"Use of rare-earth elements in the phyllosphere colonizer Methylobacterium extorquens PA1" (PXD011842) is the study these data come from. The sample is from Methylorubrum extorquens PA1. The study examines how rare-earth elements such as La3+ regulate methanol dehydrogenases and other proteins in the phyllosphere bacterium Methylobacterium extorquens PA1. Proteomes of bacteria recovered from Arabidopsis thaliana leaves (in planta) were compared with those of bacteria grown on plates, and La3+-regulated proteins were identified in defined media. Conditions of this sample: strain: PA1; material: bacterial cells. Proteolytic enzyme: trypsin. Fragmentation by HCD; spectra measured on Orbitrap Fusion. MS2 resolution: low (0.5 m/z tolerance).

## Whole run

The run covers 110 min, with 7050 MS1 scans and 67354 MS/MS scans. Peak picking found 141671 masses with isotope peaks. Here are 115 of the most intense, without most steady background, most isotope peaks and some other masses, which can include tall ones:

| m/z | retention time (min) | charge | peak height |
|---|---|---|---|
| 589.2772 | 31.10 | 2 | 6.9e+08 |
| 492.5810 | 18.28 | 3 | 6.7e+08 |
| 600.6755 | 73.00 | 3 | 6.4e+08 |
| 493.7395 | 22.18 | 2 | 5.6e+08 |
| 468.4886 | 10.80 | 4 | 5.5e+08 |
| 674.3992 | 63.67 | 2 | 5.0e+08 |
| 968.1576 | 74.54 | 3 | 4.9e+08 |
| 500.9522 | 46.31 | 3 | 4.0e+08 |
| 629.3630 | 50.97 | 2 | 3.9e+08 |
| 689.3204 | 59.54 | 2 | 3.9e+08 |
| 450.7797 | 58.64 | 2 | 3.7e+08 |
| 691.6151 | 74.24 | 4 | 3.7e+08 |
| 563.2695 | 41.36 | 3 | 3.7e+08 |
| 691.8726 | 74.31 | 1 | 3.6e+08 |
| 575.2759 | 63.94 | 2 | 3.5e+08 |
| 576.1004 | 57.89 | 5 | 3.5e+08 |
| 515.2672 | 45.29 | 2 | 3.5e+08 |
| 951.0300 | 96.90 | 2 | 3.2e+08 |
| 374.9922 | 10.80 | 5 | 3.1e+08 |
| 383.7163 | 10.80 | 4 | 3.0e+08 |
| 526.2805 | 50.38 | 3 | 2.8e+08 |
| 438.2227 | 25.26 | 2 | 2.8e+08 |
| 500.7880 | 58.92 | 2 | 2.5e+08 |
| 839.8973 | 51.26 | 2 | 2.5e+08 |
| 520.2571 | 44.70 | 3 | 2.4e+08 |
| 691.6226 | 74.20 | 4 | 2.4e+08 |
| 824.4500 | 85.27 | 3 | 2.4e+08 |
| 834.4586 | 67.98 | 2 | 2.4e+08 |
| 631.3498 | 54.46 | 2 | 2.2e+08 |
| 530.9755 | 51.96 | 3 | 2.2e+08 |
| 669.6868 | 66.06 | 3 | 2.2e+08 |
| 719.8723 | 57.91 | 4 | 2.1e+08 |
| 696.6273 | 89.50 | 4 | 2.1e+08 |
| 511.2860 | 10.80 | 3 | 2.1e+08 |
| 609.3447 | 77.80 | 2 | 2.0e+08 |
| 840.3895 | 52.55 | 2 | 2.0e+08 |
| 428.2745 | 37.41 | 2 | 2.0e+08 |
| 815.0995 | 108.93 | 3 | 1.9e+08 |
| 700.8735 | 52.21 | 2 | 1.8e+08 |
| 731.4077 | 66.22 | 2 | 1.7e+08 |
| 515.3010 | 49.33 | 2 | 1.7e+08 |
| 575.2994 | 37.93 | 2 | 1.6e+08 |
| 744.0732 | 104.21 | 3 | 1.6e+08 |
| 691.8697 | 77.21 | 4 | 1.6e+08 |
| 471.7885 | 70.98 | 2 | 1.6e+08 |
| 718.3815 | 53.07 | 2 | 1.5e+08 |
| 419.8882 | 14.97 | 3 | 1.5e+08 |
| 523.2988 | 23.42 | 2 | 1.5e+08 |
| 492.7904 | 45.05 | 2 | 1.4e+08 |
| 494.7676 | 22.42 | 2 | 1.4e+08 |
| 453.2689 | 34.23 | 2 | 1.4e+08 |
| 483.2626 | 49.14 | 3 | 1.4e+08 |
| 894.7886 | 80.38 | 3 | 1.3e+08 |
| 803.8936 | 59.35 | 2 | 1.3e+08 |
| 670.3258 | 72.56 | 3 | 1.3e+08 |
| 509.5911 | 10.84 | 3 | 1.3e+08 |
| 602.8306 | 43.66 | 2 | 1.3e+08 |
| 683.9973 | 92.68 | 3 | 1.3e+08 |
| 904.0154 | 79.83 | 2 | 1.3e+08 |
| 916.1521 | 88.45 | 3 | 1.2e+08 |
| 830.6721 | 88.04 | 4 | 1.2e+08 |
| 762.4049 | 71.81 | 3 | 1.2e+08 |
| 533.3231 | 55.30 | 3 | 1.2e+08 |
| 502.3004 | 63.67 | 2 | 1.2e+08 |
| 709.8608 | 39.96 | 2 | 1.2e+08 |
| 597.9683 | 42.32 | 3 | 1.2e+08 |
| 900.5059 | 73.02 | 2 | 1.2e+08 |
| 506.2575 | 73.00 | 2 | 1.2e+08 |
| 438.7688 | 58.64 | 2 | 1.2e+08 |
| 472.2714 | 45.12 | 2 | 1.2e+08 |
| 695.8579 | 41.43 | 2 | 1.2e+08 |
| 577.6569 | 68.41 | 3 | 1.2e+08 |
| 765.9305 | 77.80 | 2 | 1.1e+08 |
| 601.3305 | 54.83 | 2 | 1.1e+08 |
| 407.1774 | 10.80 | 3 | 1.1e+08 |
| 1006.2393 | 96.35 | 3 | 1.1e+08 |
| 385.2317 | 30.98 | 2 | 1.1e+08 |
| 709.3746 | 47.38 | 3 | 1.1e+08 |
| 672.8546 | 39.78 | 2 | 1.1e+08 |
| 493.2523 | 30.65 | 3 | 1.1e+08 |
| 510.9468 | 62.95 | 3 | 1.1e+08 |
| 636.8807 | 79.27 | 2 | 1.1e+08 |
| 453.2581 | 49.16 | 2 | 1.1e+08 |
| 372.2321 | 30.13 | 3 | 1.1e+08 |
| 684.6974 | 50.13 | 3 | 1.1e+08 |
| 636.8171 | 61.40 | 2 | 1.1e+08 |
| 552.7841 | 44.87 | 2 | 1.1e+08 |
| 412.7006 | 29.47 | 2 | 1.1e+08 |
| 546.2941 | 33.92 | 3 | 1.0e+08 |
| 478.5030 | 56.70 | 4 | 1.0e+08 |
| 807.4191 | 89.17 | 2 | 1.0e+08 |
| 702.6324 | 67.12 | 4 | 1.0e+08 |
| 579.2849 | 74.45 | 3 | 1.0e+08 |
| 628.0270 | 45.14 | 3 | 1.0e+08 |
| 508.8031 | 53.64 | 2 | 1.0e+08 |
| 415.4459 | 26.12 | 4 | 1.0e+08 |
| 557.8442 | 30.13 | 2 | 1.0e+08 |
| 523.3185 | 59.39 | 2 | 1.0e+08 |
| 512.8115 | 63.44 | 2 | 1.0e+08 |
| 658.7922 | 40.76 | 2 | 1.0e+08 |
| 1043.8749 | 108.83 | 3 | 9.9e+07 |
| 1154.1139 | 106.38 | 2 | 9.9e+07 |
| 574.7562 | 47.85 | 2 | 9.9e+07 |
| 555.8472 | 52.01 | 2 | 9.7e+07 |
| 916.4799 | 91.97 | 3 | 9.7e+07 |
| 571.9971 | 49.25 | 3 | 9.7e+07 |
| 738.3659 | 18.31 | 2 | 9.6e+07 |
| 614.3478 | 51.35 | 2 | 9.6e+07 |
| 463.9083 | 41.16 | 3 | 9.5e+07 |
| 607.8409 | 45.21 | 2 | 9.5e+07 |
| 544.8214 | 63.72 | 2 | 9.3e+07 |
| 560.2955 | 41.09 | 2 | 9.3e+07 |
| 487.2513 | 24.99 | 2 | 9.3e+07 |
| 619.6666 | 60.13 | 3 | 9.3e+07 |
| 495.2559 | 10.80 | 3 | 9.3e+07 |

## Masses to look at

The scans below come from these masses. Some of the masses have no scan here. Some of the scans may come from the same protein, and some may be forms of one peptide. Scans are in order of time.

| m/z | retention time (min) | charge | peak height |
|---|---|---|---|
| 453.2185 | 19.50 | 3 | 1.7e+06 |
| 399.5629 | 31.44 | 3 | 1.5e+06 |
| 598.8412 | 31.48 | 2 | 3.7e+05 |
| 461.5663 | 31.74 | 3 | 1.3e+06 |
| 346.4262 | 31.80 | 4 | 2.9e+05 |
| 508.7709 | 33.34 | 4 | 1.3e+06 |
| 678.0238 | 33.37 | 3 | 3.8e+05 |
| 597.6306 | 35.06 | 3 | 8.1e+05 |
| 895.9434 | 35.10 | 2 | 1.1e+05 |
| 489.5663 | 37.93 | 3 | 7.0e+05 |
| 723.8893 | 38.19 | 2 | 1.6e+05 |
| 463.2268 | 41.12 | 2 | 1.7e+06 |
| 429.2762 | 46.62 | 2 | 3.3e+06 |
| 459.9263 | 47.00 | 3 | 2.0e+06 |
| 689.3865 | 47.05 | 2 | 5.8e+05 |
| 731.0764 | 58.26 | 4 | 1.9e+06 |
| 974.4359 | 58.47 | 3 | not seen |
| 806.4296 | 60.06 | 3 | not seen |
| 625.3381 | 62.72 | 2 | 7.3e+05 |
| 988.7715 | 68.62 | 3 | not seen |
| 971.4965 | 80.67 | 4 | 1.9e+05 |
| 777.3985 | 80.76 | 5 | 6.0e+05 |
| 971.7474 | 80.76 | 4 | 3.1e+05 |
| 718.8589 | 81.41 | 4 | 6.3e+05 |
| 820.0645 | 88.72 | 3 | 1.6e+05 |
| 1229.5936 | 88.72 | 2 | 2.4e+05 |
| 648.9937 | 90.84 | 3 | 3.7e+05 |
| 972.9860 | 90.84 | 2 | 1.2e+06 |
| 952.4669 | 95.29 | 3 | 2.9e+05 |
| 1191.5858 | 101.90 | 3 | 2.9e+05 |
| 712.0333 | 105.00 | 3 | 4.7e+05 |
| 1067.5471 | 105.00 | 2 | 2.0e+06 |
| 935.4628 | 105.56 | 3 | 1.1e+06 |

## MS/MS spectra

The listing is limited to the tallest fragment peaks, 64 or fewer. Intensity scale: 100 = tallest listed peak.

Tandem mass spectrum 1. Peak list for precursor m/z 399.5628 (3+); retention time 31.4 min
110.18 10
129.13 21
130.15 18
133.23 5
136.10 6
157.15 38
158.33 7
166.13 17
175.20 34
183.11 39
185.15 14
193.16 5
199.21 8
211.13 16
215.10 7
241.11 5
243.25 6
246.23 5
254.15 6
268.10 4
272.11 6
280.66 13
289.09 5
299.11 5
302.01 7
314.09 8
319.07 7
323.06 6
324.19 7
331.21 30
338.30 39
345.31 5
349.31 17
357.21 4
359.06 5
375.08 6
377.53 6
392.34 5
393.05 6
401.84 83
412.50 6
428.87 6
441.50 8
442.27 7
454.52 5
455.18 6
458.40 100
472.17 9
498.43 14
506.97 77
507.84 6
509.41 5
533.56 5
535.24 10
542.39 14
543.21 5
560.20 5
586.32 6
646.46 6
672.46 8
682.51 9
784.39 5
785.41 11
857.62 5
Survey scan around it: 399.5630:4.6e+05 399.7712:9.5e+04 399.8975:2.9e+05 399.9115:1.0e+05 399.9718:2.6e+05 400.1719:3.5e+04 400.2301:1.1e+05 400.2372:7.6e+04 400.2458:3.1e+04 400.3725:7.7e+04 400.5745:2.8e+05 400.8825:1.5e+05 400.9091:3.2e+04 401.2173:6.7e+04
Assigned peaks:
y1 +R: 175.20
y2 +R: 331.21
y2(2+): 166.13
y4 +ND: 560.20
y4(2+): 280.66
y5(2+) +E: 345.31
y6(2+) +L: 401.84
y7(2+) +L: 458.40
y8(2+) +P: 506.97
y8(3+): 338.30
b2 +LA: 185.15
y6-NH3: 785.41
a3: 254.15
a2 or y1-H2O: 157.15
y9(2+) or y4-H2O: 542.39
Sequence: LAPLLENDRR
How sure: 0.99

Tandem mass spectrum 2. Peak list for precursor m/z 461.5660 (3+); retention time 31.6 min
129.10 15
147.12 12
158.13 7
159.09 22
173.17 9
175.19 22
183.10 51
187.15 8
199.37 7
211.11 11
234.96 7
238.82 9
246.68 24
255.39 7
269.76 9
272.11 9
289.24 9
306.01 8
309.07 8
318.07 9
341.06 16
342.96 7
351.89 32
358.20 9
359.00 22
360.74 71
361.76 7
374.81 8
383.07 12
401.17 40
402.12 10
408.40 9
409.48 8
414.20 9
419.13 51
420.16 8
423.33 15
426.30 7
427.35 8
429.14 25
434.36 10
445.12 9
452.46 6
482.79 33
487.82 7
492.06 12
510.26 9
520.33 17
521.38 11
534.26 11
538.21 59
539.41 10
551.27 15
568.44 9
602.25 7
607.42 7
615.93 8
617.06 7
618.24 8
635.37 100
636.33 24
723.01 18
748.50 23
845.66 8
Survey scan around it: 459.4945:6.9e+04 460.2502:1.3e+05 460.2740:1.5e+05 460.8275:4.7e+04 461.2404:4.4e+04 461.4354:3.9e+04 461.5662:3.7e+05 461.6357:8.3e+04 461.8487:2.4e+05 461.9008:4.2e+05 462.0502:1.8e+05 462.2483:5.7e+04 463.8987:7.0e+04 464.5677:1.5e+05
Assigned peaks:
y1 +R: 175.19
y3 +IM: 419.13
y4 +D: 534.26
y7 +PIT: 845.66
y7(2+): 423.33
y8(2+) +H: 492.06
b3 +EDR: 401.17
b4 +H: 538.21
b4(2+): 269.76
b8(2+): 482.79
y1-NH3: 158.13
y2-NH3: 289.24
b4-H2O: 520.33
y5(2+) or b5(2+): 318.07
y6(2+) or b6(2+): 374.81
y5 or b5: 635.37
y6 or b6: 748.50
b3 isotope: 402.12
y3 isotope: 420.16
Sequence: EDRHPITDIMR
How sure: 0.99

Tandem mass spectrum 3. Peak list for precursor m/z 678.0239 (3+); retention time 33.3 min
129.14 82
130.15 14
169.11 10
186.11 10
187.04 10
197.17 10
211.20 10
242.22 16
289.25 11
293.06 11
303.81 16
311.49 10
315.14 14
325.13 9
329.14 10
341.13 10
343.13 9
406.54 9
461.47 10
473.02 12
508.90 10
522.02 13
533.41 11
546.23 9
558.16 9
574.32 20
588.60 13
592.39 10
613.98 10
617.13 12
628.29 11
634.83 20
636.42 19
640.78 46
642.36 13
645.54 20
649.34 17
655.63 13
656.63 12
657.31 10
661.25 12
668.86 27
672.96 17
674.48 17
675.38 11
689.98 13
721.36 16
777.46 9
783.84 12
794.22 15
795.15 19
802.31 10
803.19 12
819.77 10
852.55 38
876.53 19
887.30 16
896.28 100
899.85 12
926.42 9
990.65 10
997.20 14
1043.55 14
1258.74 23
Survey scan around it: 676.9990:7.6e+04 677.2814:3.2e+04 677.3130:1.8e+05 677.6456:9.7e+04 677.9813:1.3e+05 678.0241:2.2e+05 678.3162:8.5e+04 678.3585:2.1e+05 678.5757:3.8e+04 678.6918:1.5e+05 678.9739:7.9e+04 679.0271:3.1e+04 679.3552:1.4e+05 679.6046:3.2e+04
Assigned peaks:
y7: 649.34
y8 +K: 777.46
y9 +V: 876.53
y12(2+) +SAI: 574.32
y16(2+): 803.19
y17(2+) +V: 852.55
y18(2+) +S: 896.28
y19(3+) +K: 640.78
b2 +IK: 242.22
b3 +S: 329.14
b6 +VQV: 655.63
b10: 1043.55
b12(2+) +IV: 628.29
y1-H2O: 129.14
y2-H2O: 186.11
y3-H2O: 315.14
Sequence: IKSVQVDDSAIVKDGSGEGK
How sure: 0.90

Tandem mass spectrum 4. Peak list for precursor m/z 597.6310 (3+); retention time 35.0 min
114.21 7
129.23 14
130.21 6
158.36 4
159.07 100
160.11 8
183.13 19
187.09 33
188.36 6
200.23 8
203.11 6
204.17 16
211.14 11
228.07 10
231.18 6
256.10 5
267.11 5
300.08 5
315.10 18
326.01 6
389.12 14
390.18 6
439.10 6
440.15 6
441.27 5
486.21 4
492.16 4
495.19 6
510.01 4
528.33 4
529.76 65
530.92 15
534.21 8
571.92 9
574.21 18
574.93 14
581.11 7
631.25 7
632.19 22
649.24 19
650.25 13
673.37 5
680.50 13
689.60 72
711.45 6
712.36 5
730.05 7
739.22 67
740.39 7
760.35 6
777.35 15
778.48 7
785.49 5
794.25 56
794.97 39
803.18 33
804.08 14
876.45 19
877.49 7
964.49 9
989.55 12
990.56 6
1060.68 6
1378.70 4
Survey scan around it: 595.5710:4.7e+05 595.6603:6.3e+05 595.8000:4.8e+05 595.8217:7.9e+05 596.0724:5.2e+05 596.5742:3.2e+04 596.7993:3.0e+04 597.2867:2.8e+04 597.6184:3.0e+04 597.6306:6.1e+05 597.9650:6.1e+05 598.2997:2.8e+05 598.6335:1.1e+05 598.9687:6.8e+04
Compared with scan 3, this peptide measures about 241.18 Da lighter. The peaks in common include that scan's y7, y8, y9, y12(2+) and y16(2+).
Assigned peaks:
y2 +GK: 204.17
y6: 534.21
y7 +D: 649.24
y8 +K: 777.35
y8(2+): 389.12
y9 +V: 876.45
y10 +I: 989.55
y10(2+): 495.19
y11 +A: 1060.68
y12(2+) +S: 574.21
y14(2+) +DD: 689.60
y15(2+) +V: 739.22
y16(2+) +Q: 803.18
b2 +SV: 187.09
b3 +Q: 315.10
b11(2+): 571.92
b16(2+): 794.25
y7-H2O: 631.25
y8-NH3: 760.35
y10-H2O(2+): 486.21
y14-H2O(2+): 680.50
a2: 159.07
y7-NH3 or y13(2+): 632.19
y8 isotope: 778.48
y9 isotope: 877.49
y10 isotope: 990.56
Sequence: SVQVDDSAIVKDGSGEGK
How sure: 0.99

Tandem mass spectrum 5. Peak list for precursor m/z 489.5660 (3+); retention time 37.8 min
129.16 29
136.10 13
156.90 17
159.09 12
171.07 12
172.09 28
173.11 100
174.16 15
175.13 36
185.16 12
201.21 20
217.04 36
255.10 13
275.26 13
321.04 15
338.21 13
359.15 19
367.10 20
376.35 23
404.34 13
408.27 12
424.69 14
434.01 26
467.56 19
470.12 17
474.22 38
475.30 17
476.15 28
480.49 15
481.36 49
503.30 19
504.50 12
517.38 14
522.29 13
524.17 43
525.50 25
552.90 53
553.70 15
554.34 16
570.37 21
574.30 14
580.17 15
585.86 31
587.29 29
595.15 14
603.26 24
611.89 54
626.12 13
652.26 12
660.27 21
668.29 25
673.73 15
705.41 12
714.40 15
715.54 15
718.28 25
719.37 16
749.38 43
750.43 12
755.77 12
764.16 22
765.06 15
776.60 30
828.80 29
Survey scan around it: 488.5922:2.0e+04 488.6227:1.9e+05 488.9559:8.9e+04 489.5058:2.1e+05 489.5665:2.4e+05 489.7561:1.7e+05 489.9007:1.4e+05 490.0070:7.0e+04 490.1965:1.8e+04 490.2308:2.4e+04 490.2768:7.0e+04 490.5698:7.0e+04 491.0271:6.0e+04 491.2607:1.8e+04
Assigned peaks:
y1 +R: 175.13
y2 +Y: 338.21
y3 +W: 524.17
y4 +Q: 652.26
y5 +P: 749.38
y7(2+) +SD: 476.15
y8(2+) +R: 554.34
y9(2+) +D: 611.89
y10(2+) +I: 668.29
b5: 603.26
b6 +D: 718.28
a2: 217.04
b7(2+) or y9(3+): 408.27
imm. Y: 136.10
imm. W: 159.09
y5 isotope: 750.43
Sequence: MIDRSDPQWYR
How sure: 0.99

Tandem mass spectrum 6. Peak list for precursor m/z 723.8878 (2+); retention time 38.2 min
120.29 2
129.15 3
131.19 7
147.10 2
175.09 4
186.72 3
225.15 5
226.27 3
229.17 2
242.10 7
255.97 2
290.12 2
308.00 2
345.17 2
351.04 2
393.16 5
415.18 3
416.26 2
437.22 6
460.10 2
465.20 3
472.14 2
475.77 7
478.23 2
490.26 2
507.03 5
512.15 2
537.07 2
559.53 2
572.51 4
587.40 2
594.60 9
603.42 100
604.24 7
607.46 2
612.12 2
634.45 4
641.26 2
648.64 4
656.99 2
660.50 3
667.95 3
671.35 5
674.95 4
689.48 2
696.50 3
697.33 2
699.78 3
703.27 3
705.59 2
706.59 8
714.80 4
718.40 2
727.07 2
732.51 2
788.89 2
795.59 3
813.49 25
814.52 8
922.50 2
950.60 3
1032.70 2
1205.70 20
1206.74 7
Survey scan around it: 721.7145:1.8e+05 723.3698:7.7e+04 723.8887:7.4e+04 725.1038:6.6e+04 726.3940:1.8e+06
Assigned peaks:
y1 +R: 175.09
y3 +IG: 345.17
y5 +IE: 587.40
y7 +PE: 813.49
y8 +H: 950.60
y8(2+): 475.77
y11 +PGT: 1205.70
y11(2+): 603.42
b2 +LQ: 242.10
b6: 634.45
y7-H2O: 795.59
y11-H2O(2+): 594.60
b2-NH3: 225.15
y7 isotope: 814.52
y11 isotope: 1206.74
Sequence: LQPGTHPEIEIGR
How sure: 0.98

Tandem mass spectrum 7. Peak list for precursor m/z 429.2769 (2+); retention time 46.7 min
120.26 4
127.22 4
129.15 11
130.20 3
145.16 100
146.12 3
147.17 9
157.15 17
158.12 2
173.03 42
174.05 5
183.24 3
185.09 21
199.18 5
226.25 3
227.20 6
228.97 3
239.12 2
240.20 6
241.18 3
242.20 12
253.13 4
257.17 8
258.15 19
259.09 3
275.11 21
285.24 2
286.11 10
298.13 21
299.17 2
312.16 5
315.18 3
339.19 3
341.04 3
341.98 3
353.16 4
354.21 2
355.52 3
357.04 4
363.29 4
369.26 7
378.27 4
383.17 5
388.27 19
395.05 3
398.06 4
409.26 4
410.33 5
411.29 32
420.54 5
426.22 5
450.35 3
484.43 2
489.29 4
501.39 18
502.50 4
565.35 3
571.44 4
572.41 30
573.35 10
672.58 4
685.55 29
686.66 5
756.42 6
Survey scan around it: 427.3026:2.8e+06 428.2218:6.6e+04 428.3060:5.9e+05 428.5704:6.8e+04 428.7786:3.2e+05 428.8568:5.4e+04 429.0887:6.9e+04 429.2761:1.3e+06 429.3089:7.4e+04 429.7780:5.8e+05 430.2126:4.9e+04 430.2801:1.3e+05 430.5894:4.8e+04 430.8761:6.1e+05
Assigned peaks:
y1 +K: 147.17
y2 +Q: 275.11
y3 +L: 388.27
y4 +L: 501.39
y5 +A: 572.41
y6 +L: 685.55
y7 +A: 756.42
b2 +TA: 173.03
b3 +L: 286.11
y1-H2O: 129.15
y2-H2O: 257.17
b4-H2O: 339.19
b6-H2O: 565.35
a2: 145.16
a3 or y2-NH3: 258.15
y4 isotope: 502.50
y5 isotope: 573.35
y6 isotope: 686.66
Sequence: TALALLQK
How sure: 0.99

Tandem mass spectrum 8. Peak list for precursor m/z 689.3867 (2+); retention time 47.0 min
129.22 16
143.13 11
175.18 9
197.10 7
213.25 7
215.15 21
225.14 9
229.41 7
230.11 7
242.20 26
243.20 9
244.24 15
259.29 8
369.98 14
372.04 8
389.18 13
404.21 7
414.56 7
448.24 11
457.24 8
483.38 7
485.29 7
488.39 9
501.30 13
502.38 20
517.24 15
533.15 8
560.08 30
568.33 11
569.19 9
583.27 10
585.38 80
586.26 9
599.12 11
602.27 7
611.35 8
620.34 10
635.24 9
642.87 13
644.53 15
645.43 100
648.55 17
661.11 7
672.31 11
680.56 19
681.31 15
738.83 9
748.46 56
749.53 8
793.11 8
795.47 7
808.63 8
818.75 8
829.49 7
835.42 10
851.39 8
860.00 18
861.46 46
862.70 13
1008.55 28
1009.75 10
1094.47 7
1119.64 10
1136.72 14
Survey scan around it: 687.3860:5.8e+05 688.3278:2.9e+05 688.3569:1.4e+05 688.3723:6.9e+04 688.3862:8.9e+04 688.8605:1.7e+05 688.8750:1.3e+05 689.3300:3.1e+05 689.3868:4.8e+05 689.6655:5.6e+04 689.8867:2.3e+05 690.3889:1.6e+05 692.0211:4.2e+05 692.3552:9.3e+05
Assigned peaks:
y4: 488.39
y5 +P: 585.38
y6 +Y: 748.46
y7 +L: 861.46
y8 +F: 1008.55
y9 +Q: 1136.72
y11(2+) +AI: 661.11
b3 +GAI: 242.20
b5 +QF: 517.24
y5-NH3: 568.33
y9-NH3: 1119.64
a6: 602.27
b2 or y1-H2O: 129.22
precursor-H2O(2+): 680.56
y5 isotope: 586.26
y6 isotope: 749.53
y8 isotope: 1009.75
Sequence: GAIQFLYPANRK
How sure: 0.99

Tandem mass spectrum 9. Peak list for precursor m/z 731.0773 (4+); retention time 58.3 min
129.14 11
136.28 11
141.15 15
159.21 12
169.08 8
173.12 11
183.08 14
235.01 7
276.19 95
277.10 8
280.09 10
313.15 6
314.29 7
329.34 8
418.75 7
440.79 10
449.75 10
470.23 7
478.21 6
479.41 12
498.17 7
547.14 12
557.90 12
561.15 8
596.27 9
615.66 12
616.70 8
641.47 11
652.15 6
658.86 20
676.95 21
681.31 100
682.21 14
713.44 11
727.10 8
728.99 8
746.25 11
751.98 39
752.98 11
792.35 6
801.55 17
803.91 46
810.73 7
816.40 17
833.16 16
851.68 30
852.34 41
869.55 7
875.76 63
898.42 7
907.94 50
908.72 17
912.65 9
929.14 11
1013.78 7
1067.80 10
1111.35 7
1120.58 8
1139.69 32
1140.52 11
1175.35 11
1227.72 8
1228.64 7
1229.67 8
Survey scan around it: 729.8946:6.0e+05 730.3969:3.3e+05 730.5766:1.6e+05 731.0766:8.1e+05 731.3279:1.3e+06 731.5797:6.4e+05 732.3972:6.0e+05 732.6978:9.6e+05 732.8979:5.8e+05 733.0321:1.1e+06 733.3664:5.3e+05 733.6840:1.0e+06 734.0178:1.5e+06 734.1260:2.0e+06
Assigned peaks:
y2 +TR: 276.19
y4 +SD: 478.21
y5 +Y: 641.47
y7 +EK: 898.42
y7(2+): 449.75
y9(2+) +TD: 557.90
y10 +D: 1229.67
y11(2+) +S: 658.86
y12(2+) +W: 751.98
y13(2+) +V: 801.55
y21(3+): 851.68
y22(3+) +A: 875.76
y23(3+) +P: 907.94
y13-H2O(2+): 792.35
b2-H2O: 183.08
b3-H2O: 280.09
a2: 173.12
imm. Y: 136.28
imm. W: 159.21
Sequence: EAPAGSPERDFYVWSDTDEKYSDTR
How sure: 0.99

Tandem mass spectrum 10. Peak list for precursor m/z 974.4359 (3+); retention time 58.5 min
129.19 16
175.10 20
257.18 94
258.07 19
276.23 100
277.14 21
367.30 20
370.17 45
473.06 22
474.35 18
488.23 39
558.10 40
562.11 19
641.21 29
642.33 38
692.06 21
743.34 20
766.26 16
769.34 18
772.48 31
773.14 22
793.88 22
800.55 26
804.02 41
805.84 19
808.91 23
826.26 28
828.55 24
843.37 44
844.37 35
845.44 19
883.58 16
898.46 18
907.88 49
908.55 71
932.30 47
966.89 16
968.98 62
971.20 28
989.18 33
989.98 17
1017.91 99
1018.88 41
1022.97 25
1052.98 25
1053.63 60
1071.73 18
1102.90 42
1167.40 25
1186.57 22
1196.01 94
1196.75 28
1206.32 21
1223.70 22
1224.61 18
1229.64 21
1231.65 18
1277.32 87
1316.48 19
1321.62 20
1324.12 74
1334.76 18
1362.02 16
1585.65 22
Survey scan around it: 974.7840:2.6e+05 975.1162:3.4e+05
Same neutral mass as scan 9, in a different charge state and at about the same time. Shared peaks include scan 9's y2, y5, y7, y9(2+), y10 and y23(3+).
Assigned peaks:
y1 +R: 175.10
y2 +T: 276.23
y5 +YSD: 641.21
y6 +K: 769.34
y7 +E: 898.46
y9(2+) +TD: 558.10
y10 +D: 1229.64
y11 +S: 1316.48
y21(2+): 1277.32
y23(3+) +PA: 907.88
Sequence: EAPAGSPERDFYVWSDTDEKYSDTR
How sure: 0.90

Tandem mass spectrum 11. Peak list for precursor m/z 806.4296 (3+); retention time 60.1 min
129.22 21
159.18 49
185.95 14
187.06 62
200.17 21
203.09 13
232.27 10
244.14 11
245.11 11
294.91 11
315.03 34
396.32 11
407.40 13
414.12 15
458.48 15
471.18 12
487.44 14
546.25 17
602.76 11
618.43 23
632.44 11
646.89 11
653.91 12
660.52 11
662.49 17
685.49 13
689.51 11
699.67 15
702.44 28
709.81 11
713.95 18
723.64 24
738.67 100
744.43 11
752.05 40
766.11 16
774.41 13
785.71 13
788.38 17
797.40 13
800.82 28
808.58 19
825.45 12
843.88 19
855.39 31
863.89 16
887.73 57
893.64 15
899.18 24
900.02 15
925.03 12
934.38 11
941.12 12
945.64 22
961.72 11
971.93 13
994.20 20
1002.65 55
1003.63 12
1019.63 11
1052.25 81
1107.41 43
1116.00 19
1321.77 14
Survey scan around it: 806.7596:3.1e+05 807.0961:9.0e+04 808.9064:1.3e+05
Against scan 4, this peptide measures about 626.40 Da heavier. Recurring here: scan 4's b2 and b3. Shifted by that mass, divided by the ion's charge: scan 4's y8(2+) to 702.44 (y13(2+) here), y10(2+) to 808.58 (y15(2+) here), y12(2+) to 887.73 (y17(2+) here), y14(2+) to 1002.65 (y19(2+) here), y15(2+) to 1052.25 (y20(2+) here).
Assigned peaks:
y13(2+): 702.44
y14(2+) +V: 752.05
y15(2+) +I: 808.58
y16(2+) +A: 843.88
y17(2+) +S: 887.73
y19(2+) +DD: 1002.65
y20(2+) +V: 1052.25
y21(2+) +Q: 1116.00
b2 +SV: 187.06
b3 +Q: 315.03
b4 +V: 414.12
b4-H2O: 396.32
a2: 159.18
precursor-H2O(3+): 800.82
Sequence: SVQVDDSAIVKDGSGEGKFLLPR
How sure: 0.90

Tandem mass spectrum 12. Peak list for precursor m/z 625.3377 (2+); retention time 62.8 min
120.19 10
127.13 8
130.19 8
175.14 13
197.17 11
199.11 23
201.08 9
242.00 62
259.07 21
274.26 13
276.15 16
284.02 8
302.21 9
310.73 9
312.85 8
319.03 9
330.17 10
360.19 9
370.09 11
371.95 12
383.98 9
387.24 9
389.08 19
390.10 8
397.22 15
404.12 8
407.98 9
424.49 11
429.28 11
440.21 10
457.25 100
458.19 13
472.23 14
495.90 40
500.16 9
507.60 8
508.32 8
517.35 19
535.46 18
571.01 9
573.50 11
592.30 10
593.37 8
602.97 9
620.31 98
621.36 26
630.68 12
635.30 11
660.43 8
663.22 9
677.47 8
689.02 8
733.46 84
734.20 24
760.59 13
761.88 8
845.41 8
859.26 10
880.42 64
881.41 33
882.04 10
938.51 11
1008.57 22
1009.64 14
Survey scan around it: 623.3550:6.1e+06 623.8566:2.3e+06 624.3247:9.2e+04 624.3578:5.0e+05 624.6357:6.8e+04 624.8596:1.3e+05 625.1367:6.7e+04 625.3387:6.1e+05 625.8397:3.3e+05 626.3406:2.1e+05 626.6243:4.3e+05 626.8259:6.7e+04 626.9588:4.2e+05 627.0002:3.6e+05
Against scan 8, the neutral mass is about 128.10 Da lighter. Recurring here: scan 8's b3 and b5. Shifted by that mass: that scan's y4 to 360.19 (y3 here), y5 to 457.25 (y4 here), y6 to 620.31 (y5 here), y7 to 733.46 (y6 here), y8 to 880.42 (y7 here).
Assigned peaks:
y1 +R: 175.14
y3 +AN: 360.19
y4 +P: 457.25
y5 +Y: 620.31
y5(2+): 310.73
y6 +L: 733.46
y7 +F: 880.42
y8 +Q: 1008.57
b3 +GAI: 242.00
b4 +Q: 370.09
b5 +F: 517.35
y4-NH3: 440.21
imm. F: 120.19
y4 isotope: 458.19
y5 isotope: 621.36
y7 isotope: 881.41
y8 isotope: 1009.64
Sequence: GAIQFLYPANR
How sure: 0.99

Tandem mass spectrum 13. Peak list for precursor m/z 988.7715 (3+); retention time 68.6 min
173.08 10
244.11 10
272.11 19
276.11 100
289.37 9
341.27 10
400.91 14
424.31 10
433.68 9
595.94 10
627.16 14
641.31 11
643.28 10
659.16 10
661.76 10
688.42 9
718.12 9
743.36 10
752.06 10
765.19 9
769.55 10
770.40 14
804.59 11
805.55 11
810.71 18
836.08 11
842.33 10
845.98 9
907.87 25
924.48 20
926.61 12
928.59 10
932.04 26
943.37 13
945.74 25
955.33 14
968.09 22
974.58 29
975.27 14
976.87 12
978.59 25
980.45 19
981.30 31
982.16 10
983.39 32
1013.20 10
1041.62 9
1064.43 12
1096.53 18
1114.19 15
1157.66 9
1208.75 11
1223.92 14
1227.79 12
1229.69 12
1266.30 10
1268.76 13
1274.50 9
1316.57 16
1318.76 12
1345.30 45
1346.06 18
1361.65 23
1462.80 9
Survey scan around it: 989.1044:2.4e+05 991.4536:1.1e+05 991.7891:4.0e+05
Assigned peaks:
y2 +TR: 276.11
y5 +YSD: 641.31
y10: 1229.69
y11 +S: 1316.57
y12(2+) +W: 752.06
y23(3+): 907.87
b1 +(carb)-E: 173.08
b2 +A: 244.11
b3 +P: 341.27
b13: 1462.80
b17(2+): 976.87
b23(2+): 1345.30
y9-H2O: 1096.53
Sequence: (carb)-EAPAGSPERDFYVWSDTDEKYSDTR
How sure: 0.40

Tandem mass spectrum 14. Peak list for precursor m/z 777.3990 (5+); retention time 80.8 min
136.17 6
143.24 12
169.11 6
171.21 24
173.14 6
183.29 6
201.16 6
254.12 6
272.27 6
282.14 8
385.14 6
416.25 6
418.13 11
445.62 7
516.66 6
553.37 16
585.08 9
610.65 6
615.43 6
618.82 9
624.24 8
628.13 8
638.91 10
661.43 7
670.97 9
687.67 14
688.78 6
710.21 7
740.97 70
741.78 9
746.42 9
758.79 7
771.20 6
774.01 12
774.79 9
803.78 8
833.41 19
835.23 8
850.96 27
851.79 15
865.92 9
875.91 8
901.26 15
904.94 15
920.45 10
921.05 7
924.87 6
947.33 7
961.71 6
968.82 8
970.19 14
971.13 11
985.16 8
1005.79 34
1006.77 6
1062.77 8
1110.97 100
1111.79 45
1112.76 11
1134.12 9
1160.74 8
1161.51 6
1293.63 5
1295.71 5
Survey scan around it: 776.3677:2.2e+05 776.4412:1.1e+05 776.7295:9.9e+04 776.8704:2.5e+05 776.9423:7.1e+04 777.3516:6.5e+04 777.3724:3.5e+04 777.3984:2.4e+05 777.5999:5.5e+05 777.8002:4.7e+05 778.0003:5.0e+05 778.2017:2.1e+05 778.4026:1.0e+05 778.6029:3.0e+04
Assigned peaks:
y3(2+) +VAR: 173.14
y4 +A: 416.25
y5 +H: 553.37
y17(2+): 970.19
y18(2+) +A: 1005.79
y18(3+): 670.97
y20(3+) +PL: 740.97
y30(3+): 1134.12
b2 +VA: 171.21
a2: 143.24
y16(2+) or b25(3+): 920.45
y20(2+) or b30(3+): 1110.97
imm. Y: 136.17
Sequence: VAVTLANGERQDYFVPLAVEEGREDETLLDHAVAR
How sure: 0.90

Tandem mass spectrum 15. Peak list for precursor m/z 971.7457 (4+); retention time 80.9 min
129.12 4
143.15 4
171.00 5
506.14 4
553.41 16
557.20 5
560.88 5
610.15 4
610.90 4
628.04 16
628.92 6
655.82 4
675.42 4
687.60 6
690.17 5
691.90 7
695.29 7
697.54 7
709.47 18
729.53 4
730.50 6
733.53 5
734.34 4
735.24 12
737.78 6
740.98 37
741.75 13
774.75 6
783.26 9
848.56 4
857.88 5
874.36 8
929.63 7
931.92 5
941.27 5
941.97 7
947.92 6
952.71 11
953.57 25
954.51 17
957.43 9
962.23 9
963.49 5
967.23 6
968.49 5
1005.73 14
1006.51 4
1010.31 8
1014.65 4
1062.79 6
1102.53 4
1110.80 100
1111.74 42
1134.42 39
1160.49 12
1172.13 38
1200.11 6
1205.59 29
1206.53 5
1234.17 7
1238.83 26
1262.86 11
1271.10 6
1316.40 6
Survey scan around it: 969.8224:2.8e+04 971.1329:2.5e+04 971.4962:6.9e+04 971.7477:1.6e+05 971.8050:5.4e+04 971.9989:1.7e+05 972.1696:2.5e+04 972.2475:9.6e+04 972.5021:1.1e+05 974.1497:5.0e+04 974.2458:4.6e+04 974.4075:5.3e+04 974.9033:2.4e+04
Assigned peaks:
y5: 553.41
y18(2+): 1005.73
y20(2+) +PL: 1110.80
y20(3+): 740.98
y21(2+) +V: 1160.49
y32(3+): 1205.59
b2 +VA: 171.00
b12(2+): 628.04
b14(2+) +YF: 783.26
a2: 143.15
b13(2+) or b8-NH3: 709.47
Sequence: VAVTLANGERQDYFVPLAVEEGREDETLLDHAVAR at M+1
How sure: 0.25
Other candidates: VAVTLAN(deam)GERQDYFVPLAVEEGREDETLLDHAVAR (0.15)

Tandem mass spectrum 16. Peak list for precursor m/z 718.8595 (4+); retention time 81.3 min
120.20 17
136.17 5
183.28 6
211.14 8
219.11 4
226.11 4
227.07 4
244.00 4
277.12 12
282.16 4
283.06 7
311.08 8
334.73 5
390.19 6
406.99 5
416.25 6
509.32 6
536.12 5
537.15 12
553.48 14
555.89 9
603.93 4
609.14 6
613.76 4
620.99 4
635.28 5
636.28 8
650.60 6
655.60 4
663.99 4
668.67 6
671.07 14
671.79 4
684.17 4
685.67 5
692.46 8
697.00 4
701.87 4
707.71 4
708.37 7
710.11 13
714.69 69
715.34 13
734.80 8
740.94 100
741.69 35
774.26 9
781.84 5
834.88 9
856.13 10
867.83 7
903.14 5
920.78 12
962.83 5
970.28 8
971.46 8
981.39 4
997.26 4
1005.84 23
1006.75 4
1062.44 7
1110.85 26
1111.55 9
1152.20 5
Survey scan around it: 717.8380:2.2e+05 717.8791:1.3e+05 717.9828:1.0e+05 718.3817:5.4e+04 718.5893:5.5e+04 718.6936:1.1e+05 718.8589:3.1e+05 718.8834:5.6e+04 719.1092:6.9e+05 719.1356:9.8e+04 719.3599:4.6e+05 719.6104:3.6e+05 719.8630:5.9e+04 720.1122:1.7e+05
Against scan 14, this peptide measures about 1010.55 Da lighter. The peaks in common include scan 14's y4, y5, y18(2+), y18(3+) and y20(3+).
Assigned peaks:
y4: 416.25
y5 +H: 553.48
y5(2+): 277.12
y6(2+) +D: 334.73
y15(2+): 856.13
y16(2+) +E: 920.78
y18(2+) +AV: 1005.84
y18(3+): 671.07
y20(2+) +PL: 1110.85
y20(3+): 740.94
b2 +QD: 244.00
b2-H2O: 226.11
b3-NH3: 390.19
b4-NH3: 537.15
b5-H2O: 635.28
b5-NH3: 636.28
precursor-H2O(4+): 714.69
imm. F: 120.20
imm. Y: 136.17
Sequence: QDYFVPLAVEEGREDETLLDHAVAR
How sure: 0.99

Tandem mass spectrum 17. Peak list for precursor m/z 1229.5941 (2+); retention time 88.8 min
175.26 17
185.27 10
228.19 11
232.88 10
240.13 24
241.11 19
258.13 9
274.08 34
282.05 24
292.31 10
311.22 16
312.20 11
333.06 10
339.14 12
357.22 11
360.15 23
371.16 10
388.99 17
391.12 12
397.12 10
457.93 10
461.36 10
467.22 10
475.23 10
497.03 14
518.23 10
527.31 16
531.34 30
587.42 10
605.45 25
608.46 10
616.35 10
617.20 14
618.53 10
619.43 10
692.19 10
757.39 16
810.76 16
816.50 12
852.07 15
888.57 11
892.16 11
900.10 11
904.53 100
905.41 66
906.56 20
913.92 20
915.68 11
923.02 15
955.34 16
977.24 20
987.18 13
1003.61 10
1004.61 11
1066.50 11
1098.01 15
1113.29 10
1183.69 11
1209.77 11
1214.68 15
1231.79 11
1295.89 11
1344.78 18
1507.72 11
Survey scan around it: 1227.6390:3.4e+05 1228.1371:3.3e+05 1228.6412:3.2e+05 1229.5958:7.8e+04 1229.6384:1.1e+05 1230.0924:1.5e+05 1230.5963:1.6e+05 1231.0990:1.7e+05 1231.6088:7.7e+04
Assigned peaks:
y1 +R: 175.26
y2 +V: 274.08
y5 +AAD: 531.34
y8 +PFE: 904.53
y9 +V: 1003.61
y12 +DPE: 1344.78
y13 +Y: 1507.72
b3 +GSL: 258.13
b4 +V: 357.22
b7 +FST: 692.19
y3-H2O: 371.16
b3-H2O: 240.13
b4-H2O: 339.14
y8 isotope: 905.41
Sequence: GSLVFSTTSAYDPEVPFEAADVR
How sure: 0.99

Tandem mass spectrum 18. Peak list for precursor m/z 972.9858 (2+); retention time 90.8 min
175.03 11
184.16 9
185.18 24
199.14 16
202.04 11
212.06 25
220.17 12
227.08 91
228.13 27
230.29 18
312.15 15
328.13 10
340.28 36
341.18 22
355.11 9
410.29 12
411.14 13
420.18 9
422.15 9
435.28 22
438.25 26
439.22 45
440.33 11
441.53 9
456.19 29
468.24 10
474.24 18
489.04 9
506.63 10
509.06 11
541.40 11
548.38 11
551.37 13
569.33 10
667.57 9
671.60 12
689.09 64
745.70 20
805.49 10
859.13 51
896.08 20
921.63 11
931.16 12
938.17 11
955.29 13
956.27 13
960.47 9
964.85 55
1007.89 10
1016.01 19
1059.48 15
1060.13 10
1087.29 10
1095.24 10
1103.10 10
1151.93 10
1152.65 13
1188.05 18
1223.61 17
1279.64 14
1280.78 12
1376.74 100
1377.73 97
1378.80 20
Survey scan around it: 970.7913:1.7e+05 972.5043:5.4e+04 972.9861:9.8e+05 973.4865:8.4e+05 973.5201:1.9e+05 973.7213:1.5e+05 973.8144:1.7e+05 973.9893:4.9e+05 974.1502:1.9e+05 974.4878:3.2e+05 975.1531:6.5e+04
Assigned peaks:
y1 +R: 175.03
y3 +FL: 435.28
y4 +I: 548.38
y6 +WA: 805.49
y10: 1279.64
y11 +P: 1376.74
y11(2+): 689.09
y12(2+) +I: 745.70
b2 +QT: 230.29
b4 +PE: 456.19
b5 +I: 569.33
b2-H2O: 212.06
b4-H2O: 438.25
b4-NH3: 439.22
b5-H2O: 551.37
a2: 202.04
a5: 541.40
precursor-NH3(2+): 964.85
b4-NH3 isotope: 440.33
y10 isotope: 1280.78
y11 isotope: 1377.73
Sequence: QTPEIPEGC(cam)QWAIFLR
How sure: 0.99

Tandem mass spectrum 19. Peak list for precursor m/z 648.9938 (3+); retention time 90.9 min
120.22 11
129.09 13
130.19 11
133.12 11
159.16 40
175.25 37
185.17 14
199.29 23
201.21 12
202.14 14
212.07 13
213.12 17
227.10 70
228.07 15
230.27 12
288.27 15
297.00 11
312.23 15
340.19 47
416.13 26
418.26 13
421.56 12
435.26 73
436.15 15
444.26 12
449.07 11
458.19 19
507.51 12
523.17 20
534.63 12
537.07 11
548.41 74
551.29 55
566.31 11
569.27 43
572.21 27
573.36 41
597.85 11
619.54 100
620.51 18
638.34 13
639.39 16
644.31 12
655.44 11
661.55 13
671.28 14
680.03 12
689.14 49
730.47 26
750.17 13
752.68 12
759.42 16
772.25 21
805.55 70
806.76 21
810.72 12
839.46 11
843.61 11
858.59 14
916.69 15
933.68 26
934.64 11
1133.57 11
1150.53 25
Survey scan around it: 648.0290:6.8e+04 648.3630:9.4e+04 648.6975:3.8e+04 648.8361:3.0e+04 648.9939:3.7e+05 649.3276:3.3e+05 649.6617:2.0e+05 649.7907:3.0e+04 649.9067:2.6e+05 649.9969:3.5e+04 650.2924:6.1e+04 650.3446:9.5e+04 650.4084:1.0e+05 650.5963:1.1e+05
The same neutral mass as scan 18, in a different charge state and at about the same time. The peaks in common include that scan's b2, b5, y1, y3, y4, y6 and y11(2+).
Assigned peaks:
y1 +R: 175.25
y2 +L: 288.27
y3 +F: 435.26
y4 +I: 548.41
y5 +A: 619.54
y6 +W: 805.55
y7 +Q: 933.68
y9 +GC(cam): 1150.53
y11(2+) +PE: 689.14
y14(2+) +PEI: 858.59
b2 +QT: 230.27
b5 +PEI: 569.27
b2-H2O: 212.07
b2-NH3: 213.12
b5-H2O: 551.29
a2: 202.14
imm. F: 120.22
imm. W: 159.16
y3 isotope: 436.15
y5 isotope: 620.51
y7 isotope: 934.64
Sequence: QTPEIPEGC(cam)QWAIFLR
How sure: 0.99

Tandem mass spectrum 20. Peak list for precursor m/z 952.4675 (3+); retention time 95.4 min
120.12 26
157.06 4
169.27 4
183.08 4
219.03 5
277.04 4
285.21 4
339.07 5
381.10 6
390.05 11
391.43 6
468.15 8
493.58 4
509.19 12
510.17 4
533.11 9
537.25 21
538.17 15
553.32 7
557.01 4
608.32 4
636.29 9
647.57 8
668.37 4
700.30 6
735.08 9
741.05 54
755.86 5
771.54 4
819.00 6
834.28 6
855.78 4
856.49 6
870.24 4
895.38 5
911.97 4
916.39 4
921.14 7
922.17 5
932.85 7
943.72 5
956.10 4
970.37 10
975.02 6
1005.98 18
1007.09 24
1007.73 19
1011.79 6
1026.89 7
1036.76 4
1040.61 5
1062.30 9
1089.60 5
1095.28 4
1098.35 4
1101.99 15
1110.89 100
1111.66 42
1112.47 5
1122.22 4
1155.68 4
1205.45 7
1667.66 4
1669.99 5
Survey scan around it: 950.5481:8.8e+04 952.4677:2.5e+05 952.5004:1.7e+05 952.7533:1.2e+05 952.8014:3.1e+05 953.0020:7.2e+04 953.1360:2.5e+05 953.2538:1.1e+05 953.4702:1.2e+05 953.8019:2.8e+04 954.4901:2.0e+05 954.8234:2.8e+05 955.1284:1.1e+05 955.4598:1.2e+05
Relative to scan 16, the neutral mass is about 17.03 Da lighter. Recurring here: that scan's y5, y18(2+), y20(2+) and y20(3+).
Assigned peaks:
y5: 553.32
y6 +D: 668.37
y7(2+) +L: 391.43
y17(2+): 970.37
y18(2+) +A: 1005.98
y19(2+) +L: 1062.30
y20(2+) +P: 1110.89
y20(3+): 741.05
b3 +(pyro)-QDY: 390.05
b4 +F: 537.25
b5 +V: 636.29
y1-H2O: 157.06
y13(3+) or a4: 509.19
y20-H2O(2+) or y20-NH3(2+): 1101.99
imm. F: 120.12
Sequence: (pyro)-QDYFVPLAVEEGREDETLLDHAVAR
How sure: 0.90

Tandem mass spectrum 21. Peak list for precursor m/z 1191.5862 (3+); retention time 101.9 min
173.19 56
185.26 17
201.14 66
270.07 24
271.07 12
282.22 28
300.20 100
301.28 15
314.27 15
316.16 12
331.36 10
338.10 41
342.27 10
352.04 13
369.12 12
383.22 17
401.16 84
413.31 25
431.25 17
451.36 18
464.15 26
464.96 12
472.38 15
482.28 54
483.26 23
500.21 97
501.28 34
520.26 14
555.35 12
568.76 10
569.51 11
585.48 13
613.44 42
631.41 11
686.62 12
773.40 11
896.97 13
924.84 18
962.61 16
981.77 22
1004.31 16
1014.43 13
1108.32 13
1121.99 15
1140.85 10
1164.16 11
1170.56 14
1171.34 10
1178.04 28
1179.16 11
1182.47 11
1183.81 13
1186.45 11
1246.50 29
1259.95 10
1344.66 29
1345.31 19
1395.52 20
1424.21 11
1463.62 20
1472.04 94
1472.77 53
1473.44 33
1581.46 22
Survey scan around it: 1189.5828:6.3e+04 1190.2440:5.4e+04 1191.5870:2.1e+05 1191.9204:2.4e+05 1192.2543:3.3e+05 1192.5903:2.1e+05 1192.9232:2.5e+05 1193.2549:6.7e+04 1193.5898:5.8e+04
Assigned peaks:
y3 +GVR: 331.36
y20(2+): 1108.32
y22(2+) +LY: 1246.50
y27(2+): 1472.04
y27(3+): 981.77
b2 +SL: 201.14
b3 +V: 300.20
b4 +L: 413.31
b5 +S: 500.21
b6 +M: 631.41
y3-NH3: 314.27
b3-H2O: 282.22
b5-H2O: 482.28
b6-H2O: 613.44
a2: 173.19
a5: 472.38
b5-H2O isotope: 483.26
b5 isotope: 501.28
Sequence: SLVLSMPGTPVLYYGDEIGMGDNIYLGDRDGVR
How sure: 0.90

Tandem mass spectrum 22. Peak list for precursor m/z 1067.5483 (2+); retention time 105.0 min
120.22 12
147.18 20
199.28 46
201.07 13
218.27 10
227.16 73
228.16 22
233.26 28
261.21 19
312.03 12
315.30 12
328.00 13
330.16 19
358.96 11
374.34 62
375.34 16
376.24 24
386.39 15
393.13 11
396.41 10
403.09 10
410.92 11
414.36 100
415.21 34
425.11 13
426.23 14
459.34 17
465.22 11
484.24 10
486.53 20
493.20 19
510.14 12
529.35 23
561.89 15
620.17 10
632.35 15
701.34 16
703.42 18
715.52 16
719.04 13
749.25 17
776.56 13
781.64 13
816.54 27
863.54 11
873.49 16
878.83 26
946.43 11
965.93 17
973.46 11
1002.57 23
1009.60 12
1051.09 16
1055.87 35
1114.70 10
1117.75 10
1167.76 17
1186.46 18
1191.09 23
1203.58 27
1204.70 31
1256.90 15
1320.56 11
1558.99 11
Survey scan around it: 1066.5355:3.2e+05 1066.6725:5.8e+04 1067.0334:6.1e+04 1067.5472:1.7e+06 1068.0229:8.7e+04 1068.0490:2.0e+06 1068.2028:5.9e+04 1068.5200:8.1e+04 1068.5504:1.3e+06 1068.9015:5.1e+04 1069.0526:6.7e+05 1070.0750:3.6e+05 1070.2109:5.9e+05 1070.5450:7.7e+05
Assigned peaks:
y1 +K: 147.18
y2 +A: 218.27
y4 +PV: 414.36
y5 +D: 529.35
y6 +W: 715.52
y7 +T: 816.54
y8 +W: 1002.57
y10 +SN: 1203.58
b2 +II: 227.16
b3 +F: 374.34
b6 +LDT: 703.42
y4-H2O: 396.41
b10-H2O: 1114.70
a2: 199.28
a4: 459.34
imm. F: 120.22
b3 isotope: 375.34
y4 isotope: 415.21
Sequence: IIFLDTEVSNWTWDPVAK
How sure: 0.99

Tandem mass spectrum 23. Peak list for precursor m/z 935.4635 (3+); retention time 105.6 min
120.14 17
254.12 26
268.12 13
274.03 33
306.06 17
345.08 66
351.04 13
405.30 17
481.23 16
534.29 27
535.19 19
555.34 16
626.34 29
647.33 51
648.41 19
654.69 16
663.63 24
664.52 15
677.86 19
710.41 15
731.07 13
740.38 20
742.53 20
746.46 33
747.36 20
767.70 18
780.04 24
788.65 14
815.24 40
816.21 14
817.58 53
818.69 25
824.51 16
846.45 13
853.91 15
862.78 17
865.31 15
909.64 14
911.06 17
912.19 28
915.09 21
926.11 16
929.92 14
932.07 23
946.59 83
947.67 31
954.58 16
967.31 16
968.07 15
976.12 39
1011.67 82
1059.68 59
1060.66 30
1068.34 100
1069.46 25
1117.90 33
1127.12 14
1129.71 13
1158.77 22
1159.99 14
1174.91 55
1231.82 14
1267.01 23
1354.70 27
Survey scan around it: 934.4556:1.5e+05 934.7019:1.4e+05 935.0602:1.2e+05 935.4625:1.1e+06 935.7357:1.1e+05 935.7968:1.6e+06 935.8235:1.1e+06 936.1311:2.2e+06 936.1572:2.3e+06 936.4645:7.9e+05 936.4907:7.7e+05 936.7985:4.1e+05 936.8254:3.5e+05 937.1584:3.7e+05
Assigned peaks:
y3 +VMR: 405.30
y4 +E: 534.29
y5 +I: 647.33
y6 +V: 746.46
y7 +A: 817.58
y8 +E: 946.59
y9 +L: 1059.68
y10 +V: 1158.77
b13(2+): 788.65
b12-H2O(2+): 731.07
b4(2+) or y4(2+): 268.12
imm. F: 120.14
y5 isotope: 648.41
y6 isotope: 747.36
y7 isotope: 818.69
y8 isotope: 947.67
y9 isotope: 1060.66
Sequence: FYSHQPDLNFDNPAVLEAVIEVMR
How sure: 0.99

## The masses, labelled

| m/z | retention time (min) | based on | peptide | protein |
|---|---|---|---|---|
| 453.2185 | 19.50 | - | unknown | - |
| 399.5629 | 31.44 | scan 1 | LAPLLENDRR | treS |
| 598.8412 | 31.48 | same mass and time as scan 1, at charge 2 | LAPLLENDRR | treS |
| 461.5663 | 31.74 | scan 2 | EDRHPITDIMR | treS |
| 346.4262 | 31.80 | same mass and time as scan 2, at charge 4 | EDRHPITDIMR | treS |
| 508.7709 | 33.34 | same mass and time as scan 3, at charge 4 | IKSVQVDDSAIVKDGSGEGK | treS |
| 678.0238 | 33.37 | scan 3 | IKSVQVDDSAIVKDGSGEGK | treS |
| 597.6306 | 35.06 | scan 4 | SVQVDDSAIVKDGSGEGK | treS |
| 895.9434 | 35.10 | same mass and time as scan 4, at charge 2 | SVQVDDSAIVKDGSGEGK | treS |
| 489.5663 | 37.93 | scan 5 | MIDRSDPQWYR | treS |
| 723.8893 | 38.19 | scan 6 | LQPGTHPEIEIGR | treS |
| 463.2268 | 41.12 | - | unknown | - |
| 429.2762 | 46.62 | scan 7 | TALALLQK | treS |
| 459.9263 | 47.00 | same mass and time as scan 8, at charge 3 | GAIQFLYPANRK | treS |
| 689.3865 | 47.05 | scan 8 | GAIQFLYPANRK | treS |
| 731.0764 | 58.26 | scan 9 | EAPAGSPERDFYVWSDTDEKYSDTR | treS |
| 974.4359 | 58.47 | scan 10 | EAPAGSPERDFYVWSDTDEKYSDTR | treS |
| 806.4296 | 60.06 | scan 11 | SVQVDDSAIVKDGSGEGKFLLPR | treS |
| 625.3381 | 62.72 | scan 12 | GAIQFLYPANR | treS |
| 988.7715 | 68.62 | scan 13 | (carb)-EAPAGSPERDFYVWSDTDEKYSDTR (only a guess) | treS, if the peptide is right |
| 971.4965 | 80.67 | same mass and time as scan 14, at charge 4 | VAVTLANGERQDYFVPLAVEEGREDETLLDHAVAR | treS |
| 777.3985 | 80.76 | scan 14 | VAVTLANGERQDYFVPLAVEEGREDETLLDHAVAR | treS |
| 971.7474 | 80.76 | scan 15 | VAVTLANGERQDYFVPLAVEEGREDETLLDHAVAR at M+1 (only a guess) | treS, if the peptide is right |
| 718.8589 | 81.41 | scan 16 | QDYFVPLAVEEGREDETLLDHAVAR | treS |
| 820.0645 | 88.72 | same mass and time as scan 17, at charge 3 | GSLVFSTTSAYDPEVPFEAADVR | treS |
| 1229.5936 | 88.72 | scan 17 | GSLVFSTTSAYDPEVPFEAADVR | treS |
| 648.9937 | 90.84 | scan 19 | QTPEIPEGC(cam)QWAIFLR | treS |
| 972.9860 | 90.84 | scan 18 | QTPEIPEGC(cam)QWAIFLR | treS |
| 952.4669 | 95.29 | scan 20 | (pyro)-QDYFVPLAVEEGREDETLLDHAVAR | treS |
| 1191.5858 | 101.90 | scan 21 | SLVLSMPGTPVLYYGDEIGMGDNIYLGDRDGVR | treS |
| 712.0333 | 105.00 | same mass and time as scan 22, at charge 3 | IIFLDTEVSNWTWDPVAK | treS |
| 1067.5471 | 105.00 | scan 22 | IIFLDTEVSNWTWDPVAK | treS |
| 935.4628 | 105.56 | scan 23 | FYSHQPDLNFDNPAVLEAVIEVMR | treS |

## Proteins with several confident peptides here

- Scans 1, 2, 3, 4, 5, 6, 7, 8, 9, 10, 11, 12, 14, 16, 17, 18, 19, 20, 21, 22 and 23: 18 peptides of Maltokinase (treS, A0A1S1P8L9, Methylorubrum extorquens). These scans cover residues 1-11, 120-162, 169-192, 284-310, 348-357, 364-396, 464-475, 604-663, 701-723, 748-760 and 788-795 of its 1088 residues. Scans 13 and 15 may belong here too.